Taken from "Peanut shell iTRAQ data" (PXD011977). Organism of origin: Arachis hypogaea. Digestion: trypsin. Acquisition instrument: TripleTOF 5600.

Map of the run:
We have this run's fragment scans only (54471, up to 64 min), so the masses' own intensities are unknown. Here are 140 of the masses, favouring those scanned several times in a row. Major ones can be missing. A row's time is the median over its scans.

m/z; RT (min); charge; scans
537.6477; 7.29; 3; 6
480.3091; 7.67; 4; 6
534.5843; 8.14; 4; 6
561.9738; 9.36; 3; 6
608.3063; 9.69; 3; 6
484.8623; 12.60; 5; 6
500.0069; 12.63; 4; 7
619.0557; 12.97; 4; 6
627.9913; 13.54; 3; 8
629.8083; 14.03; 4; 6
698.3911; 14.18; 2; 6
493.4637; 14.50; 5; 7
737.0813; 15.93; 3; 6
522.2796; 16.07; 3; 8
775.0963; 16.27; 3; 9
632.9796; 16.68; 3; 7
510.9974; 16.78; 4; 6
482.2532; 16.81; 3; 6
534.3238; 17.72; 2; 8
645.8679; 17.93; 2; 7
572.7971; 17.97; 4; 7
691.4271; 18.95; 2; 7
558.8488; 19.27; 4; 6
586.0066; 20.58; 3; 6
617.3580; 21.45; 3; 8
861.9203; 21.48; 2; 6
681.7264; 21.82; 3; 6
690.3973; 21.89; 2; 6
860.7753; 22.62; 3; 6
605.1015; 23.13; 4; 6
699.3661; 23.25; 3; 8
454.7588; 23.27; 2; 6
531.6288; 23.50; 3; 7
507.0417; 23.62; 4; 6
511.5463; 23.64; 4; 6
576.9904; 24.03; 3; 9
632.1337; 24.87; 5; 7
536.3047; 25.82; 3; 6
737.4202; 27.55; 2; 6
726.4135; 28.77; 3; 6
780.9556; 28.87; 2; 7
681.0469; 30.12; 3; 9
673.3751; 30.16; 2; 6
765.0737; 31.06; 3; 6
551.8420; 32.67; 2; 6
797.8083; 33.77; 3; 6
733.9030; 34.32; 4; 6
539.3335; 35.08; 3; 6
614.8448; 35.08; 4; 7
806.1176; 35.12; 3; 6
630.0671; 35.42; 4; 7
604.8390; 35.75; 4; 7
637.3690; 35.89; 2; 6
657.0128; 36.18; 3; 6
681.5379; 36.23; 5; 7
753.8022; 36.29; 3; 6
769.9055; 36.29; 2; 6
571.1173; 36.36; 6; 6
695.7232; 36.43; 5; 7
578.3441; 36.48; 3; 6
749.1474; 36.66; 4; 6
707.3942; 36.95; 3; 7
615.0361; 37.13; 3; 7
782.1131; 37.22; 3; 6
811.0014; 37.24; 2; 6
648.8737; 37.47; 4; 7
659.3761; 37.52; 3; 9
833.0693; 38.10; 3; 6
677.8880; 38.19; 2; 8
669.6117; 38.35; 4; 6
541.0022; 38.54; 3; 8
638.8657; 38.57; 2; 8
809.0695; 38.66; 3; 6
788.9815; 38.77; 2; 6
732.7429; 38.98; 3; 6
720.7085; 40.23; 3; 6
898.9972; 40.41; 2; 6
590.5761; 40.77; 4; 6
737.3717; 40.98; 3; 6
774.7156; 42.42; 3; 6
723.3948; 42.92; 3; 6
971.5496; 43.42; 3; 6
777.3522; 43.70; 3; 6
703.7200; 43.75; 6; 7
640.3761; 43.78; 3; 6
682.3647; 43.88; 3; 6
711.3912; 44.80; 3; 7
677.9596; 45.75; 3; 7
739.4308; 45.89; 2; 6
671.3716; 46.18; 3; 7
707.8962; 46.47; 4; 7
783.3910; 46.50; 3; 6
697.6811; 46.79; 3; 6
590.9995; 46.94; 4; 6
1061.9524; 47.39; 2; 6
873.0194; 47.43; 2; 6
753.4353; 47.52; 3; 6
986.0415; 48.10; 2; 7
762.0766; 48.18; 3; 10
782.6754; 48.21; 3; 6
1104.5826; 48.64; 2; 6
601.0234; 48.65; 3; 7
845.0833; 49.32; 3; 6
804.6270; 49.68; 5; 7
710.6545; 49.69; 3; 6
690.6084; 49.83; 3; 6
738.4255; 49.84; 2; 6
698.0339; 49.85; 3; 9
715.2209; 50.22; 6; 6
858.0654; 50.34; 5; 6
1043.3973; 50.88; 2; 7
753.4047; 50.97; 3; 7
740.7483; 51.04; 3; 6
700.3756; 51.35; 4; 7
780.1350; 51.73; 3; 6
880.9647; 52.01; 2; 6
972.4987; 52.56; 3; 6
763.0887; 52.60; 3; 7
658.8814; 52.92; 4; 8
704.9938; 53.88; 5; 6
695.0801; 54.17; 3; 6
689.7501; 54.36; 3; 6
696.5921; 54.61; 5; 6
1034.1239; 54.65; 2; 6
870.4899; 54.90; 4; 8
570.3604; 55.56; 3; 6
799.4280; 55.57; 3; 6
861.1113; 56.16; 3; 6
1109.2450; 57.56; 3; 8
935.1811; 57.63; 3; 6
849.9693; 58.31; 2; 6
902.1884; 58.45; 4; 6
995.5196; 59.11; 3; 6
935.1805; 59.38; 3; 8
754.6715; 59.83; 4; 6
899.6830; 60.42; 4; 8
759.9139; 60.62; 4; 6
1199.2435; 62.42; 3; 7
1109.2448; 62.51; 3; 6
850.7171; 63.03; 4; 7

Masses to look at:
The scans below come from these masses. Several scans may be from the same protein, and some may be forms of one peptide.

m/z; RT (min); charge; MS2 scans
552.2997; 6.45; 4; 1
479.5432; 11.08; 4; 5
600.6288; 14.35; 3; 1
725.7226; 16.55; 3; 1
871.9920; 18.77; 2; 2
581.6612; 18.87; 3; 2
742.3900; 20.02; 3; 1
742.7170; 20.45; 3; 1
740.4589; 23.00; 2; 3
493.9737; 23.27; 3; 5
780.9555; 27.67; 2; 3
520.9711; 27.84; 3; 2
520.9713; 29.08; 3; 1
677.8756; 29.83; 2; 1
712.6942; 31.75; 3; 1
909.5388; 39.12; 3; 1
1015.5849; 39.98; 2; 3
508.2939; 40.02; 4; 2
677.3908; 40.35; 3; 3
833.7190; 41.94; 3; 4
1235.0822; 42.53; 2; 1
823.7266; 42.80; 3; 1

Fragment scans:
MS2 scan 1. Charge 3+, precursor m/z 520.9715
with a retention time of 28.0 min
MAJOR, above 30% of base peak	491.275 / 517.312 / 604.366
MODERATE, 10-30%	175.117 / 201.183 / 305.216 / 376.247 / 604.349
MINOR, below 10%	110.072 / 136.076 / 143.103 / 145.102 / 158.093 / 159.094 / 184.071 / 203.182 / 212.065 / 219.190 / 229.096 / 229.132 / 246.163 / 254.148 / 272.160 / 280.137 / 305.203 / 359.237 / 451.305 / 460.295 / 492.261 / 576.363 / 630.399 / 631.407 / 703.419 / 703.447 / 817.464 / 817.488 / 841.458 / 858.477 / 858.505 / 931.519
Candidate sequences: {"[+304.2054]-ADLVNNLGTIAR": "firm"}
Interpreted peaks: 158.093 = y1-NH3 | 175.117 = y1 | 229.132 = y2-NH3 | 254.148 = LGT-H2O internal | 272.160 = LGT internal | 359.237 = y3 | 376.247 = b1 | 460.295 = y4 | 491.275 = b2 | 517.312 = y5 | 576.363 = a3 | 604.366 = b3 | 630.399 = y6 | 703.419 = b4 | 817.464 = b5 | 841.458 = y8-NH3 | 858.477 = y8 | 931.519 = b6

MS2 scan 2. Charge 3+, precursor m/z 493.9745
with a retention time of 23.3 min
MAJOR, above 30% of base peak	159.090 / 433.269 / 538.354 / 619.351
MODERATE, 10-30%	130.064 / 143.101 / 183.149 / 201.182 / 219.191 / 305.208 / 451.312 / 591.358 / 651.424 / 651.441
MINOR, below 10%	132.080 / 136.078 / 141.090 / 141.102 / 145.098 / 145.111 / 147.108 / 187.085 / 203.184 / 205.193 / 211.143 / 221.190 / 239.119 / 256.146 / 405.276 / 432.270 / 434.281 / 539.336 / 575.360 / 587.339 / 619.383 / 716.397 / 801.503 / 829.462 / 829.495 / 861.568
Candidate sequences: {"[+304.2054]-QWPLISK[+304.2054]": "firm"}
Interpreted peaks: 159.090 = immonium W | 183.149 = PL-CO internal | 211.143 = PL internal | 405.276 = a1 | 433.269 = b1 | 451.312 = y1 | 538.354 = y2 | 591.358 = a2 | 619.351 = b2 | 651.441 = y3 | 716.397 = b3 | 829.495 = b4 | 861.568 = y5

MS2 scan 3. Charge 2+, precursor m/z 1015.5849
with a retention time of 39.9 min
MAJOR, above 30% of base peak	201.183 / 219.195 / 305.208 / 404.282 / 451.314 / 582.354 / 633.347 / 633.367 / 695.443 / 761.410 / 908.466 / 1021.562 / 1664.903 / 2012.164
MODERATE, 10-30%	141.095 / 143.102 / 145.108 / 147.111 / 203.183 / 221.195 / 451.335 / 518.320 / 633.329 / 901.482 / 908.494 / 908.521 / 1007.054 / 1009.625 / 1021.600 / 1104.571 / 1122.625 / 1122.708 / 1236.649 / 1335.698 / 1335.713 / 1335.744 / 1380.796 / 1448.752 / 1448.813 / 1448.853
Candidate sequences: {"[+304.2054]-VNDQFLTNVLMK[+304.2054]": "firm"}
Interpreted peaks: 404.282 = b1 | 451.314 = y1 | 518.320 = b2 | 582.354 = y2 | 633.347 = b3 | 695.443 = y3 | 761.410 = b4 | 908.466 = b5 | 1007.054 = precursor-NH3++ | 1021.562 = b6 | 1122.625 = b7 | 1122.708 = y7 | 1236.649 = b8 | 1335.713 = b9 | 1380.796 = y9-NH3 | 1448.813 = b10

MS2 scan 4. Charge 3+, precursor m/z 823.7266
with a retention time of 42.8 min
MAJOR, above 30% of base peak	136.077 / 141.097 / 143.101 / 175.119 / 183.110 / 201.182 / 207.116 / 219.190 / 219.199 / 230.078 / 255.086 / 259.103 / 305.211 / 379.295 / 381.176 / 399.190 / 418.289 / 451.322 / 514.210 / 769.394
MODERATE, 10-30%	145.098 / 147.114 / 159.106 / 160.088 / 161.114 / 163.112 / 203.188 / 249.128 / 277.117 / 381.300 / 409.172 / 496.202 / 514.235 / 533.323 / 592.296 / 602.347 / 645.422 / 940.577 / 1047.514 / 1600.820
Candidate sequences: {"[+304.2054]-DGDDGTEEVTVYDYFVNAR": "tentative"}
Interpreted peaks: 136.077 = immonium Y | 175.119 = y1 | 305.211 = tag ion | 592.296 = b3 | 769.394 = y6

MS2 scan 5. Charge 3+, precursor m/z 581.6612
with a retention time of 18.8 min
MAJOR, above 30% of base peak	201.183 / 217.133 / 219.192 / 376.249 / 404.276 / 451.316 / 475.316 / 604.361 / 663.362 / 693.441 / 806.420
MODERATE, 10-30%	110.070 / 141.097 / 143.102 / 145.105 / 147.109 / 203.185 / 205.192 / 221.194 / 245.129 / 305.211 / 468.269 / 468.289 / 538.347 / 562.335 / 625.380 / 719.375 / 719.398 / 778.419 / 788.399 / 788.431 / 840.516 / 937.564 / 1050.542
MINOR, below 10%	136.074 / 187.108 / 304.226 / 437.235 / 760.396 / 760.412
Candidate sequences: {"[+304.2054]-AVEN[+0.9840]SPFLEK[+304.2054]": "firm"}
Interpreted peaks: 305.211 = tag ion | 376.249 = b1 | 451.316 = y1 | 475.316 = b2 | 604.361 = b3 | 693.441 = y3 | 719.398 = b4 | 778.419 = a5 | 788.399 = b5-H2O | 806.420 = b5 | 840.516 = y4 | 937.564 = y5 | 1050.542 = b7

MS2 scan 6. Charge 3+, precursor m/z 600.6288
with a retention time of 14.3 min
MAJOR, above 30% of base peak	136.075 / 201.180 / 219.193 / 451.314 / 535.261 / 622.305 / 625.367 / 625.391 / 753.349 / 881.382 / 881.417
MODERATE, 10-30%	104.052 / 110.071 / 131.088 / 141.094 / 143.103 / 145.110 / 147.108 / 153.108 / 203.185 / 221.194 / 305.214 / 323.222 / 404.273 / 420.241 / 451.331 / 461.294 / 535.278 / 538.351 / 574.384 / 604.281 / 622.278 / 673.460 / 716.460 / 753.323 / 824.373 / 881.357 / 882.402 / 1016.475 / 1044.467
Candidate sequences: {"[+304.2054]-DN[+0.9840]SMAGYMSSK[+304.2054]": "firm"}
Interpreted peaks: 104.052 = immonium M | 136.075 = immonium Y | 305.214 = tag ion | 420.241 = b1 | 451.314 = y1 | 535.261 = b2 | 538.351 = y2 | 604.281 = b3-H2O | 622.305 = b3 | 625.391 = y3 | 753.349 = b4 | 824.373 = b5 | 881.382 = b6 | 1016.475 = a7 | 1044.467 = b7

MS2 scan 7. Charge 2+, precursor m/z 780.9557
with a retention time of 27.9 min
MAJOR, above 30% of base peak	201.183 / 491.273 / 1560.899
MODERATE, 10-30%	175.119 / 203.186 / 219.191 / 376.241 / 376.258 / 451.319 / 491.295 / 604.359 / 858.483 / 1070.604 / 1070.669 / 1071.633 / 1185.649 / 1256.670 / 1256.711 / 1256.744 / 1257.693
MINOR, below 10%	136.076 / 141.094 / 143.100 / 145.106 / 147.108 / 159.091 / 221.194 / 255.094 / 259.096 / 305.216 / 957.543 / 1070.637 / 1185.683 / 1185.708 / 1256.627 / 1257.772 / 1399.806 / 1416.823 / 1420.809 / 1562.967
The same neutral mass as scan 1, in a different charge state and at about the same time. The peaks in common include scan 1's b2, b3, y1 and y8.
Candidate sequences: {"[+304.2054]-ADLVNNLGTIAR": "good"}
Interpreted peaks: 175.119 = y1 | 491.273 = b2 | 604.359 = b3 | 858.483 = y8 | 957.543 = y9 | 1070.637 = y10 | 1185.649 = y11 | 1560.899 = precursor

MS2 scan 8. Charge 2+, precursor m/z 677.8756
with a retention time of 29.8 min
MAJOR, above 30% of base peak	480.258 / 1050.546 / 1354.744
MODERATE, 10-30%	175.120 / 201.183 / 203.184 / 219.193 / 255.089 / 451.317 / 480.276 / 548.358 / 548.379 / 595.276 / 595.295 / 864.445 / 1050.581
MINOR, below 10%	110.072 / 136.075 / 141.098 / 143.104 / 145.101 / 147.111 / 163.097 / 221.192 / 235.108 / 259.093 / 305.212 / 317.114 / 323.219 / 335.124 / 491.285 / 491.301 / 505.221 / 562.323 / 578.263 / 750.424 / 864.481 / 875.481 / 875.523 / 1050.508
Candidate sequences: {"[+304.2054]-WAVVN[+0.9840]FSAR": "good"}
Interpreted peaks: 491.285 = b1 | 562.323 = b2 | 595.276 = y5 | 864.445 = y8 | 875.481 = b5

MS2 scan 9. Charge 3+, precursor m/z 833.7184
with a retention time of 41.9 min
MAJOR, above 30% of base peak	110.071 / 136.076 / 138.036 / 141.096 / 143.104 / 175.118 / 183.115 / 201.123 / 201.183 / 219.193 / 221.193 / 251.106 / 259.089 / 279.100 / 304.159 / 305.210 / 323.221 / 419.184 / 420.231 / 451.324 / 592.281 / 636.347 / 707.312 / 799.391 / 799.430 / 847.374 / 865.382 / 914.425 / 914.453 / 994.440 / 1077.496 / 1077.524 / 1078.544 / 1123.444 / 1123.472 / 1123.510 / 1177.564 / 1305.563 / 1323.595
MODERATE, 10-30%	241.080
Candidate sequences: {"[+304.2054]-DGDDGTEEVTVYDYFVNTR": "firm"}
Interpreted peaks: 136.076 = immonium Y | 175.118 = y1 | 201.123 = VT internal | 241.080 = EE-H2O internal | 259.089 = EE internal | 305.210 = tag ion | 420.231 = b1 | 592.281 = b3 | 636.347 = y5 | 707.312 = b4 | 847.374 = b6-H2O | 865.382 = b6 | 914.425 = y7 | 994.440 = b7 | 1077.496 = y8 | 1123.472 = b8 | 1305.563 = b10-H2O | 1323.595 = b10

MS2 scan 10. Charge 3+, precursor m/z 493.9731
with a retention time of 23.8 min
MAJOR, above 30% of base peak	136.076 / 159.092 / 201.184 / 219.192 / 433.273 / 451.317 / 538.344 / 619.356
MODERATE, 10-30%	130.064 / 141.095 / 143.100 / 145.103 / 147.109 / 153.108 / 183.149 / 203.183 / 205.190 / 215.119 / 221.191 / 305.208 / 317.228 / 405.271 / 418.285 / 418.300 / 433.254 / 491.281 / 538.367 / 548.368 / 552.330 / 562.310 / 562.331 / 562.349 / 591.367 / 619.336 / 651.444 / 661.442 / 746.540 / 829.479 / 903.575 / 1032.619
The same precursor as scan 2. The peaks in common include that scan's b1, b2, b4, y1, y2 and y3.
Candidate sequences: {"[+304.2054]-QWPLISK[+304.2054]": "firm"}
Interpreted peaks: 159.092 = immonium W | 405.271 = a1 | 433.273 = b1 | 451.317 = y1 | 538.344 = y2 | 591.367 = a2 | 619.356 = b2 | 651.444 = y3 | 829.479 = b4

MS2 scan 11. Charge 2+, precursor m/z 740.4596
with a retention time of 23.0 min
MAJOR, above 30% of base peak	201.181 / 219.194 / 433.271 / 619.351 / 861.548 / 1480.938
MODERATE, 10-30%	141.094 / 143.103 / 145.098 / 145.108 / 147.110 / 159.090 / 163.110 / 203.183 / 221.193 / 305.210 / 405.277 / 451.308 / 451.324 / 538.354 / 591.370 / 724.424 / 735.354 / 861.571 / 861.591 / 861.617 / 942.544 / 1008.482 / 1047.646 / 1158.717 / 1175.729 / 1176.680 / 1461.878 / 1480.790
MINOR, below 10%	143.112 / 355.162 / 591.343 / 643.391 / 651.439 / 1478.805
The same neutral mass as scan 2, in a different charge state and at about the same time. Recurring here: that scan's b1, b2, y1, y2, y3 and y5.
Candidate sequences: {"[+304.2054]-QWPLISK[+304.2054]": "firm"}
Interpreted peaks: 159.090 = immonium W | 405.277 = a1 | 433.271 = b1 | 451.324 = y1 | 538.354 = y2 | 619.351 = b2 | 651.439 = y3 | 861.571 = y5 | 1047.646 = y6

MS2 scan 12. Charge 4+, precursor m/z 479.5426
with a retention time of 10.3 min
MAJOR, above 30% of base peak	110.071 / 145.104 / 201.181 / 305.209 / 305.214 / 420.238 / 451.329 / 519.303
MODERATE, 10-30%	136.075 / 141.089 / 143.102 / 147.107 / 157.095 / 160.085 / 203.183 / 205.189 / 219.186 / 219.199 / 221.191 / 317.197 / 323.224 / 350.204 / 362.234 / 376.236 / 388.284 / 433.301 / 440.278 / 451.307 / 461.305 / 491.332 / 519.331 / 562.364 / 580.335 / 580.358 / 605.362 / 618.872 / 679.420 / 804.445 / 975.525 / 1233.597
Candidate sequences: {"[+304.2054]-DVLGDK[+304.2054]VEK[+304.2054]": "firm"}
Interpreted peaks: 305.214 = tag ion | 420.238 = b1 | 519.303 = b2 | 580.358 = y2 | 605.362 = y5-NH3++ | 618.872 = b6++ | 679.420 = y3 | 804.445 = b5

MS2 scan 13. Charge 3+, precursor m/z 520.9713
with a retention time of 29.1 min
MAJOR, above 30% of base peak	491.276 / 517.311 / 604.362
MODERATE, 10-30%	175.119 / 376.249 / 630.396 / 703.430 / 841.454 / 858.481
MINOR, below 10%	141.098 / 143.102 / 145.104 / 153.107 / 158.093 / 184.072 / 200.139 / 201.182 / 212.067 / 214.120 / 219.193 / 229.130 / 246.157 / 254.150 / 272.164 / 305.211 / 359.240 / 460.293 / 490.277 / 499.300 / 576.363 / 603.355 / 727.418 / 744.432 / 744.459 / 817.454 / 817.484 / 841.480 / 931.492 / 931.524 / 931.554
Same precursor as scan 1. Shared peaks include scan 1's b4, b6, y1, y3, y4, y5, y6 and y8.
Candidate sequences: {"[+304.2054]-ADLVNNLGTIAR": "firm"}
Interpreted peaks: 158.093 = y1-NH3 | 175.119 = y1 | 214.120 = VN internal | 229.130 = y2-NH3 | 246.157 = y2 | 305.211 = tag ion | 359.240 = y3 | 376.249 = b1 | 460.293 = y4 | 491.276 = b2 | 499.300 = y5-H2O | 517.311 = y5 | 576.363 = a3 | 604.362 = b3 | 630.396 = y6 | 703.430 = b4 | 727.418 = y7-NH3 | 744.432 = y7 | 817.484 = b5 | 841.454 = y8-NH3 | 858.481 = y8 | 931.524 = b6

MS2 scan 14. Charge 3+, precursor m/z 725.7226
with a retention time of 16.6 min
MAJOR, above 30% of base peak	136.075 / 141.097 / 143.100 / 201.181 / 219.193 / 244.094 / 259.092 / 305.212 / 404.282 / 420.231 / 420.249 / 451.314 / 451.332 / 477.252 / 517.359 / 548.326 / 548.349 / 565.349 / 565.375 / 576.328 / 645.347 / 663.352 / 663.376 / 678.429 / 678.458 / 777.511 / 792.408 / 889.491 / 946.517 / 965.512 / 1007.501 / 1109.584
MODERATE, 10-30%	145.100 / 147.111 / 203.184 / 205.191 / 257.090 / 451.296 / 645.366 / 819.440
Candidate sequences: {"[+304.2054]-DGVSESQFN[+0.9840]QVLNK[+304.2054] selected as M+1": "fair", "[+304.2054]-DGVSESQFNQ[+0.9840]VLNK[+304.2054] selected as M+1": "speculative"}
Interpreted peaks, assuming the first: 305.212 = tag ion | 451.314 = y1 | 477.252 = b2 | 548.326 = a3 | 576.328 = b3 | 645.347 = b4-H2O | 663.352 = b4 | 678.458 = y3 | 777.511 = y4 | 792.408 = b5 | 1007.501 = b7

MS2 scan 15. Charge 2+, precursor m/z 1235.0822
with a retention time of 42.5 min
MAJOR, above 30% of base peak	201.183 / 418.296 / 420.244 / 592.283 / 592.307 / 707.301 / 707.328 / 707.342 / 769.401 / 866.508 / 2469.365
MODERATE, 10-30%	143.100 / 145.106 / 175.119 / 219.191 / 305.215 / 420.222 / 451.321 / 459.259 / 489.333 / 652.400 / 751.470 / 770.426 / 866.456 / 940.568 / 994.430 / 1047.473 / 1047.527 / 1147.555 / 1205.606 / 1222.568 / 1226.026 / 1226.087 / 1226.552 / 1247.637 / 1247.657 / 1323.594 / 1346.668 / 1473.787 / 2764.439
Candidate sequences: {"[+304.2054]-DGDDGTEEVTVYDYFVNAR": "firm"}
Interpreted peaks: 175.119 = y1 | 305.215 = tag ion | 420.244 = b1 | 459.259 = y4 | 592.283 = b3 | 707.328 = b4 | 769.401 = y6 | 994.430 = b7 | 1047.473 = y8 | 1226.087 = precursor-H2O++ | 1226.552 = precursor-NH3++ | 1323.594 = b10 | 1346.668 = y11

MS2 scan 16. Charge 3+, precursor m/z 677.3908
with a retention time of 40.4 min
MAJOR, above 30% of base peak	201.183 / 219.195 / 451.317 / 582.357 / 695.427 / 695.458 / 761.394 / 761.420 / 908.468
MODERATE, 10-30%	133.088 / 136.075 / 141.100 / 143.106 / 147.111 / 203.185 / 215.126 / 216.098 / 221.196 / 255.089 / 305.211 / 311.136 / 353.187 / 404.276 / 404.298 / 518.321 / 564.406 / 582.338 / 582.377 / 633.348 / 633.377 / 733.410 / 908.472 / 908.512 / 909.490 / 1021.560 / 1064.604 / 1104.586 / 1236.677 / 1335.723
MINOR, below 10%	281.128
Same neutral mass as scan 3, in a different charge state and at about the same time. Recurring here: that scan's b2, b3, b4, b5, b6, b9, y1 and y2.
Candidate sequences: {"[+304.2054]-VNDQFLTNVLMK[+304.2054]": "firm"}
Interpreted peaks: 305.211 = tag ion | 404.276 = b1 | 451.317 = y1 | 518.321 = b2 | 582.357 = y2 | 633.348 = b3 | 733.410 = a4 | 761.420 = b4 | 908.472 = b5 | 1021.560 = b6 | 1104.586 = b7-H2O | 1236.677 = b8 | 1335.723 = b9

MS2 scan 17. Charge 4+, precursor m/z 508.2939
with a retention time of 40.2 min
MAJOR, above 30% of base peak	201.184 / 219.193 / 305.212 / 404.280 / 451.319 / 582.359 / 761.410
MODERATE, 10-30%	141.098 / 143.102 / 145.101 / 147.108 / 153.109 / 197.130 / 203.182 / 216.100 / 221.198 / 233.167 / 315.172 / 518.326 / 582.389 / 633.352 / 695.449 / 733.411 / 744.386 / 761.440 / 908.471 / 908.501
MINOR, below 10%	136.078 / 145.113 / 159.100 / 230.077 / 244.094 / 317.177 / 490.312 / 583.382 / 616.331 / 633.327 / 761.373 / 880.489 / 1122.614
The same neutral mass as scan 16, in a different charge state and at about the same time. Recurring here: that scan's b1, b2, b3, b4, b5, y1 and y2.
Candidate sequences: {"[+304.2054]-VNDQFLTNVLMK[+304.2054]": "firm"}
Interpreted peaks: 216.100 = TN internal | 230.077 = ND internal | 244.094 = DQ internal | 305.212 = tag ion | 404.280 = b1 | 451.319 = y1 | 518.326 = b2 | 582.359 = y2 | 616.331 = b3-NH3 | 633.352 = b3 | 695.449 = y3 | 733.411 = a4 | 744.386 = b4-NH3 | 761.410 = b4 | 880.489 = a5 | 908.471 = b5 | 1122.614 = b7

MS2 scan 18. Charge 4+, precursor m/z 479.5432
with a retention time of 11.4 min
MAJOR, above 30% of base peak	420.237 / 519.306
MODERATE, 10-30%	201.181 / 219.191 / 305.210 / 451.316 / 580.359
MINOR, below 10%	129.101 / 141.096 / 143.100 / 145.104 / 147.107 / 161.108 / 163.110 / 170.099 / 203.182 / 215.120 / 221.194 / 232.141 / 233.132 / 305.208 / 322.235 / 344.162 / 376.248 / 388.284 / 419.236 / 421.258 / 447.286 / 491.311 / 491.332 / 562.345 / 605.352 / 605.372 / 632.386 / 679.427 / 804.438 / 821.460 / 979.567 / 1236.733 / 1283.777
The same precursor as scan 12. Shared peaks include scan 12's b1, b2, b5, y2 and y3.
Candidate sequences: {"[+304.2054]-DVLGDK[+304.2054]VEK[+304.2054]": "firm"}
Interpreted peaks: 305.210 = tag ion | 420.237 = b1 | 451.316 = y1 | 491.311 = a2 | 519.306 = b2 | 562.345 = y2-H2O | 580.359 = y2 | 605.352 = GDK[+304.2054] internal | 605.372 = y5-NH3++ | 632.386 = b3 | 679.427 = y3 | 804.438 = b5 | 1236.733 = b6 | 1283.777 = y6

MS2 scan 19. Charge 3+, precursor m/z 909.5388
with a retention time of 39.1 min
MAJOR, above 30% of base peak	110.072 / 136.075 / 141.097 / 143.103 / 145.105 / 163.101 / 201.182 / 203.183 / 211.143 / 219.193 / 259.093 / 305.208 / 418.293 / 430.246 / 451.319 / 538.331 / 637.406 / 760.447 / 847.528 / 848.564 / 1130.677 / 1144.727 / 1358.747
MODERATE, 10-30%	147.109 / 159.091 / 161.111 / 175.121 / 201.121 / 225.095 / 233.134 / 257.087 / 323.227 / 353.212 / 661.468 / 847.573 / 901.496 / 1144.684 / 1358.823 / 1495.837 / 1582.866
Candidate sequences: {"[+304.2054]-LGGLN[+0.9840]SLLGVEHSPSIPIVSK[+304.2054]": "tentative"}
Interpreted peaks: 110.072 = immonium H | 418.293 = b1 | 451.319 = y1 | 637.406 = y3 | 760.447 = b5 | 1130.677 = b9 | 1144.727 = y8 | 1495.837 = b12 | 1582.866 = b13

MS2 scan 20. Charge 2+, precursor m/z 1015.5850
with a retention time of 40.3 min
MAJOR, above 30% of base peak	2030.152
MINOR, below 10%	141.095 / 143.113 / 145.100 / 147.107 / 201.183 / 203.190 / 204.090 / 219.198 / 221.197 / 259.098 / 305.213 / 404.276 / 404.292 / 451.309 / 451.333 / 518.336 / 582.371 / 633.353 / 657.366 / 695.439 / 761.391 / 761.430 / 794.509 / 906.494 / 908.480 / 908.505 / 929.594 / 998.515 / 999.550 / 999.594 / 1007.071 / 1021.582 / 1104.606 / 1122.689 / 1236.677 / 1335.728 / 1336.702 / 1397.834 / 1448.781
Same precursor as scan 3 and at about the same time. Shared peaks include that scan's b3, b5, b6, b9, b10, y1, y3 and y7.
Candidate sequences: {"[+304.2054]-VNDQFLTNVLMK[+304.2054]": "firm"}
Interpreted peaks: 305.213 = tag ion | 404.276 = b1 | 451.309 = y1 | 633.353 = b3 | 695.439 = y3 | 794.509 = y4 | 908.480 = b5 | 1007.071 = precursor-NH3++ | 1021.582 = b6 | 1104.606 = b7-H2O | 1122.689 = y7 | 1335.728 = b9 | 1397.834 = y9 | 1448.781 = b10 | 2030.152 = precursor

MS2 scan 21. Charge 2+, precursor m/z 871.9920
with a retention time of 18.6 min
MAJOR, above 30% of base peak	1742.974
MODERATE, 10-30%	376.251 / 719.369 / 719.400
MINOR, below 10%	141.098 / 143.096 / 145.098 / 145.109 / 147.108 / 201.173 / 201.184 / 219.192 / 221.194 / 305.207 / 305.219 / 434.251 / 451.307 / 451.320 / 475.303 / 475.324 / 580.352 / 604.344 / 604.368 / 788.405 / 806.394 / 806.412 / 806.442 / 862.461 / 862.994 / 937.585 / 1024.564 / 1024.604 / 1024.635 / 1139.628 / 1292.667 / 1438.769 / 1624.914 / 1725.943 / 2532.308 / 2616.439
Same neutral mass as scan 5, in a different charge state and at about the same time. Shared peaks include that scan's b1, b2, b3, b4, b5 and y1.
Candidate sequences: {"[+304.2054]-AVEN[+0.9840]SPFLEK[+304.2054]": "firm"}
Interpreted peaks: 376.251 = b1 | 451.320 = y1 | 475.324 = b2 | 580.352 = y2 | 604.368 = b3 | 719.400 = b4 | 788.405 = b5-H2O | 806.412 = b5 | 862.994 = precursor-H2O++ | 1024.604 = y6 | 1139.628 = y7 | 1292.667 = b9

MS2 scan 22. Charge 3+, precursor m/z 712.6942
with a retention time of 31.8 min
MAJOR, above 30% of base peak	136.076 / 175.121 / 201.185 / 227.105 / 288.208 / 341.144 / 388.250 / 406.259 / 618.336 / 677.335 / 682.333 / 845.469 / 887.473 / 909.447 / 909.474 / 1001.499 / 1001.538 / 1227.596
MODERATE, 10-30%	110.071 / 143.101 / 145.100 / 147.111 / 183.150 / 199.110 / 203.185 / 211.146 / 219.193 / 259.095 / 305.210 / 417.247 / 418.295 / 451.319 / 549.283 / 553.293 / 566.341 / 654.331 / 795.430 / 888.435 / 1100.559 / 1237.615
Candidate sequences: {"[+304.2054]-TM[+15.9949]EINPENPIMEELR": "firm"}
Interpreted peaks: 175.121 = y1 | 183.150 = PI-CO internal | 199.110 = PE-CO internal | 211.146 = PI internal | 227.105 = PE internal | 259.095 = EE internal | 288.208 = y2 | 406.259 = b1 | 417.247 = y3 | 553.293 = b2 | 654.331 = a3 | 677.335 = y5 | 682.333 = b3 | 795.430 = b4 | 845.469 = b5-CH4SO | 887.473 = y7 | 909.474 = b5 | 1001.499 = y8 | 1227.596 = y10

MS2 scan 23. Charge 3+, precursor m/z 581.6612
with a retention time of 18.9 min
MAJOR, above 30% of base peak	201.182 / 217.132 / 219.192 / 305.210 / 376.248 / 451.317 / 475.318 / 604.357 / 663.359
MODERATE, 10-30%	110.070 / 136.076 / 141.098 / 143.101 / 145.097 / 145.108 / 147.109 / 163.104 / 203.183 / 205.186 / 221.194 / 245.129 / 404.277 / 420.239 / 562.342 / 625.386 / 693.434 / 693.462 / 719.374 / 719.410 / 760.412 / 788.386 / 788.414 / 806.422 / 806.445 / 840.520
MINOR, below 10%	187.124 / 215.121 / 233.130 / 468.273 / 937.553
Same precursor as scan 5 and at about the same time. The peaks in common include that scan's b1, b2, b3, b5, y1, y3, y4 and y5.
Candidate sequences: {"[+304.2054]-AVEN[+0.9840]SPFLEK[+304.2054]": "firm"}
Interpreted peaks: 217.132 = PF-CO internal | 245.129 = PF internal | 305.210 = tag ion | 376.248 = b1 | 451.317 = y1 | 475.318 = b2 | 562.342 = y2-H2O | 604.357 = b3 | 693.434 = y3 | 719.374 = b4 | 788.414 = b5-H2O | 806.422 = b5 | 840.520 = y4 | 937.553 = y5

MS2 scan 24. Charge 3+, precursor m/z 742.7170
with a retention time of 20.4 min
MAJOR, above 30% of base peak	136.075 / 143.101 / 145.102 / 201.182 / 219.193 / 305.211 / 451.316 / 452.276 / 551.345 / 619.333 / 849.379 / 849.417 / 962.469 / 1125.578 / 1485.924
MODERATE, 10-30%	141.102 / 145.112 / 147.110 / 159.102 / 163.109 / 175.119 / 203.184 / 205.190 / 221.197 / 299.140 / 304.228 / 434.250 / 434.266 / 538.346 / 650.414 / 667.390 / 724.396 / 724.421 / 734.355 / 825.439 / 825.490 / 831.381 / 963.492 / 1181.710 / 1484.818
Candidate sequences: {"[+304.2054]-EGQN[+0.9840]DIYYITGESK[+304.2054]": "firm"}
Interpreted peaks: 136.075 = immonium Y | 305.211 = tag ion | 434.250 = b1 | 451.316 = y1 | 538.346 = y2 | 619.333 = b3 | 667.390 = y3 | 724.421 = y4 | 734.355 = b4 | 831.381 = b5-H2O | 849.379 = b5 | 962.469 = b6

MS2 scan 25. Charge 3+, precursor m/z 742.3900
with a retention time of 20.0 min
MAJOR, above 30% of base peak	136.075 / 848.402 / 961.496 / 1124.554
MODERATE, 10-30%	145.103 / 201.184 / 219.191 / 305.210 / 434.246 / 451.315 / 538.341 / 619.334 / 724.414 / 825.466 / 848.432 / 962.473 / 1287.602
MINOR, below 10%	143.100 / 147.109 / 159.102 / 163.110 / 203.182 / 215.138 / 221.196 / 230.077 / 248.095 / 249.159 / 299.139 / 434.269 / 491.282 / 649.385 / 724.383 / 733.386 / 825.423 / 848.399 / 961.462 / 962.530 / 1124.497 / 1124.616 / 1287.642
Compared with scan 24, the neutral mass is about 0.98 Da lighter. Shared peaks include scan 24's b3, y1, y2 and y4. Shifted by that mass: that scan's b4 to 733.386, b5 to 848.402, b6 to 961.496.
Candidate sequences: {"[+304.2054]-EGQNDIYYITGESK[+304.2054]": "firm"}
Interpreted peaks: 136.075 = immonium Y | 215.138 = IT internal | 230.077 = ND internal | 451.315 = y1 | 491.282 = b2 | 538.341 = y2 | 619.334 = b3 | 649.385 = y3-H2O | 724.414 = y4 | 733.386 = b4 | 825.466 = y5 | 848.402 = b5 | 961.496 = b6 | 1124.554 = b7 | 1287.602 = b8

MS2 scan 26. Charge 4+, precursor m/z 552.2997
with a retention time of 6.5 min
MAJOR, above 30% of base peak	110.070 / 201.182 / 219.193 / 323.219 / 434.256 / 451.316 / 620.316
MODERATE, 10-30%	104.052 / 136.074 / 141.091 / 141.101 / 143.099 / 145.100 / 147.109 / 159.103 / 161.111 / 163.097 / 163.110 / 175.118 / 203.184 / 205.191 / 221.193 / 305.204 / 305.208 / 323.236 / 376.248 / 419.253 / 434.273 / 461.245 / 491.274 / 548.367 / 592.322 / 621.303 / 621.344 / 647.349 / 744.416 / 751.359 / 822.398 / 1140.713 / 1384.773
Candidate sequences: {"[+304.2054]-EGEMADEEQK[+304.2054]K[+304.2054]": "firm"}
Interpreted peaks: 104.052 = immonium M | 434.256 = b1 | 451.316 = y1 | 491.274 = b2 | 592.322 = a3 | 620.316 = b3 | 751.359 = b4 | 822.398 = b5 | 1140.713 = y4 | 1384.773 = y6

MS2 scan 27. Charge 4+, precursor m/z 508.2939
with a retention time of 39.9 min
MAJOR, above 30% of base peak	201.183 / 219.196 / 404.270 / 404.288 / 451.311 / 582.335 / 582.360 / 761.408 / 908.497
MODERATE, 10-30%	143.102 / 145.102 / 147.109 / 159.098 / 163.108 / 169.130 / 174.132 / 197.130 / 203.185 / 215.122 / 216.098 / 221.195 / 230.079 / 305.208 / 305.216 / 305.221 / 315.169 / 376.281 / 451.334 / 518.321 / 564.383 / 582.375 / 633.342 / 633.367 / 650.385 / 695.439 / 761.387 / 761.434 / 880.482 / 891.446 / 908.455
The same precursor as scan 17 and at about the same time. Recurring here: scan 17's b1, b2, b3, b4, y1, y2 and y3.
Candidate sequences: {"[+304.2054]-VNDQFLTNVLMK[+304.2054]": "firm"}
Interpreted peaks: 305.208 = tag ion | 376.281 = a1 | 404.288 = b1 | 451.311 = y1 | 518.321 = b2 | 582.360 = y2 | 633.342 = b3 | 695.439 = y3 | 761.408 = b4 | 891.446 = b5-NH3

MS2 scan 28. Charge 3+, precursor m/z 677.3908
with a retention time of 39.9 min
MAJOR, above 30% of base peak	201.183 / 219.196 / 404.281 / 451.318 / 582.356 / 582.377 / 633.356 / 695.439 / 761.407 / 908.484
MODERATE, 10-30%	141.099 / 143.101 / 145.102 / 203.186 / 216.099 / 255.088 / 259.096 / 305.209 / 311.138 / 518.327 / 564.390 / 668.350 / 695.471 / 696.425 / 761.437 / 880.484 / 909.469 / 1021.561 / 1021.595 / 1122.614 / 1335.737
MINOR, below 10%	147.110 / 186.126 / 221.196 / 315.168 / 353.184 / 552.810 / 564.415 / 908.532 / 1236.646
The same precursor as scan 16 and at about the same time. The peaks in common include scan 16's b2, b3, b4, b5, b6, b9, y1 and y2.
Candidate sequences: {"[+304.2054]-VNDQFLTNVLMK[+304.2054]": "firm"}
Interpreted peaks: 216.099 = TN internal | 315.168 = TNV internal | 404.281 = b1 | 451.318 = y1 | 518.327 = b2 | 582.356 = y2 | 633.356 = b3 | 695.439 = y3 | 761.407 = b4 | 880.484 = a5 | 908.484 = b5 | 1021.561 = b6 | 1122.614 = b7 | 1236.646 = b8 | 1335.737 = b9

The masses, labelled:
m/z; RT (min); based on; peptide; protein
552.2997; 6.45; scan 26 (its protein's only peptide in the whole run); [+304.2054]-EGEMADEEQK[+304.2054]K[+304.2054]; Methionyl-tRNA formyltransferase (A0A444YZ54) (rests on one peptide)
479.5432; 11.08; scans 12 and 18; [+304.2054]-DVLGDK[+304.2054]VEK[+304.2054]; Histidine kinase/HSP90-like ATPase domain-containing protein (A0A445AND8)
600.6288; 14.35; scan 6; [+304.2054]-DN[+0.9840]SMAGYMSSK[+304.2054]; Histidine kinase/HSP90-like ATPase domain-containing protein (A0A445AND8)
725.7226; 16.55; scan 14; [+304.2054]-DGVSESQFN[+0.9840]QVLNK[+304.2054] selected as M+1 (uncertain); Protein argonaute (A0A445DKV8)
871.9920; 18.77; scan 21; [+304.2054]-AVEN[+0.9840]SPFLEK[+304.2054]; Histidine kinase/HSP90-like ATPase domain-containing protein (A0A445AND8)
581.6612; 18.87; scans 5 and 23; [+304.2054]-AVEN[+0.9840]SPFLEK[+304.2054]; Histidine kinase/HSP90-like ATPase domain-containing protein (A0A445AND8)
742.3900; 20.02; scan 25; [+304.2054]-EGQNDIYYITGESK[+304.2054]; Histidine kinase/HSP90-like ATPase domain-containing protein (A0A445AND8)
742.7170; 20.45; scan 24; [+304.2054]-EGQN[+0.9840]DIYYITGESK[+304.2054]; Histidine kinase/HSP90-like ATPase domain-containing protein (A0A445AND8)
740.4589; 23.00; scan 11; [+304.2054]-QWPLISK[+304.2054]; Protein argonaute (A0A445DKV8)
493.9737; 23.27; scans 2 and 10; [+304.2054]-QWPLISK[+304.2054]; Protein argonaute (A0A445DKV8)
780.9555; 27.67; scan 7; [+304.2054]-ADLVNNLGTIAR; Histidine kinase/HSP90-like ATPase domain-containing protein (A0A445AND8)
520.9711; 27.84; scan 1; [+304.2054]-ADLVNNLGTIAR; Histidine kinase/HSP90-like ATPase domain-containing protein (A0A445AND8)
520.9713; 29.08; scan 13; [+304.2054]-ADLVNNLGTIAR; Histidine kinase/HSP90-like ATPase domain-containing protein (A0A445AND8)
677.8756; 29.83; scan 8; [+304.2054]-WAVVN[+0.9840]FSAR; Protein argonaute (A0A445DKV8)
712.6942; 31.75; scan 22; [+304.2054]-TM[+15.9949]EINPENPIMEELR; Histidine kinase/HSP90-like ATPase domain-containing protein (A0A445AND8)
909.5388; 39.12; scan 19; [+304.2054]-LGGLN[+0.9840]SLLGVEHSPSIPIVSK[+304.2054] (uncertain); a variant or close relative of Protein argonaute (A0A445DKV8), if the peptide is right
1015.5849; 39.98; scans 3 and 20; [+304.2054]-VNDQFLTNVLMK[+304.2054]; Protein argonaute (A0A445DKV8)
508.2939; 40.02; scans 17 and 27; [+304.2054]-VNDQFLTNVLMK[+304.2054]; Protein argonaute (A0A445DKV8)
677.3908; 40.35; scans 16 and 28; [+304.2054]-VNDQFLTNVLMK[+304.2054]; Protein argonaute (A0A445DKV8)
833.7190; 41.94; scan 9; [+304.2054]-DGDDGTEEVTVYDYFVNTR; a variant or close relative of Protein argonaute (A0A445DKV8)
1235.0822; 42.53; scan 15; [+304.2054]-DGDDGTEEVTVYDYFVNAR; Protein argonaute (A0A445DKV8)
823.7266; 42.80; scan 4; [+304.2054]-DGDDGTEEVTVYDYFVNAR (uncertain); Protein argonaute (A0A445DKV8), if the peptide is right

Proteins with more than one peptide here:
- Scans 1, 5, 6, 7, 12, 13, 18, 21, 22, 23, 24 and 25: 6 peptides of Histidine kinase/HSP90-like ATPase domain-containing protein (Ahy_B01g052015, A0A445AND8). These scans cover residues 88-99, 457-470, 472-481, 548-556, 592-602 and 604-618 of its 699 residues.
- Scans 2, 3, 8, 9, 10, 11, 14, 15, 16, 17, 20, 27 and 28: 6 peptides of Protein argonaute (Ahy_A04g021608, A0A445DKV8) or of its close relatives. Scans 4 and 19 may belong here too.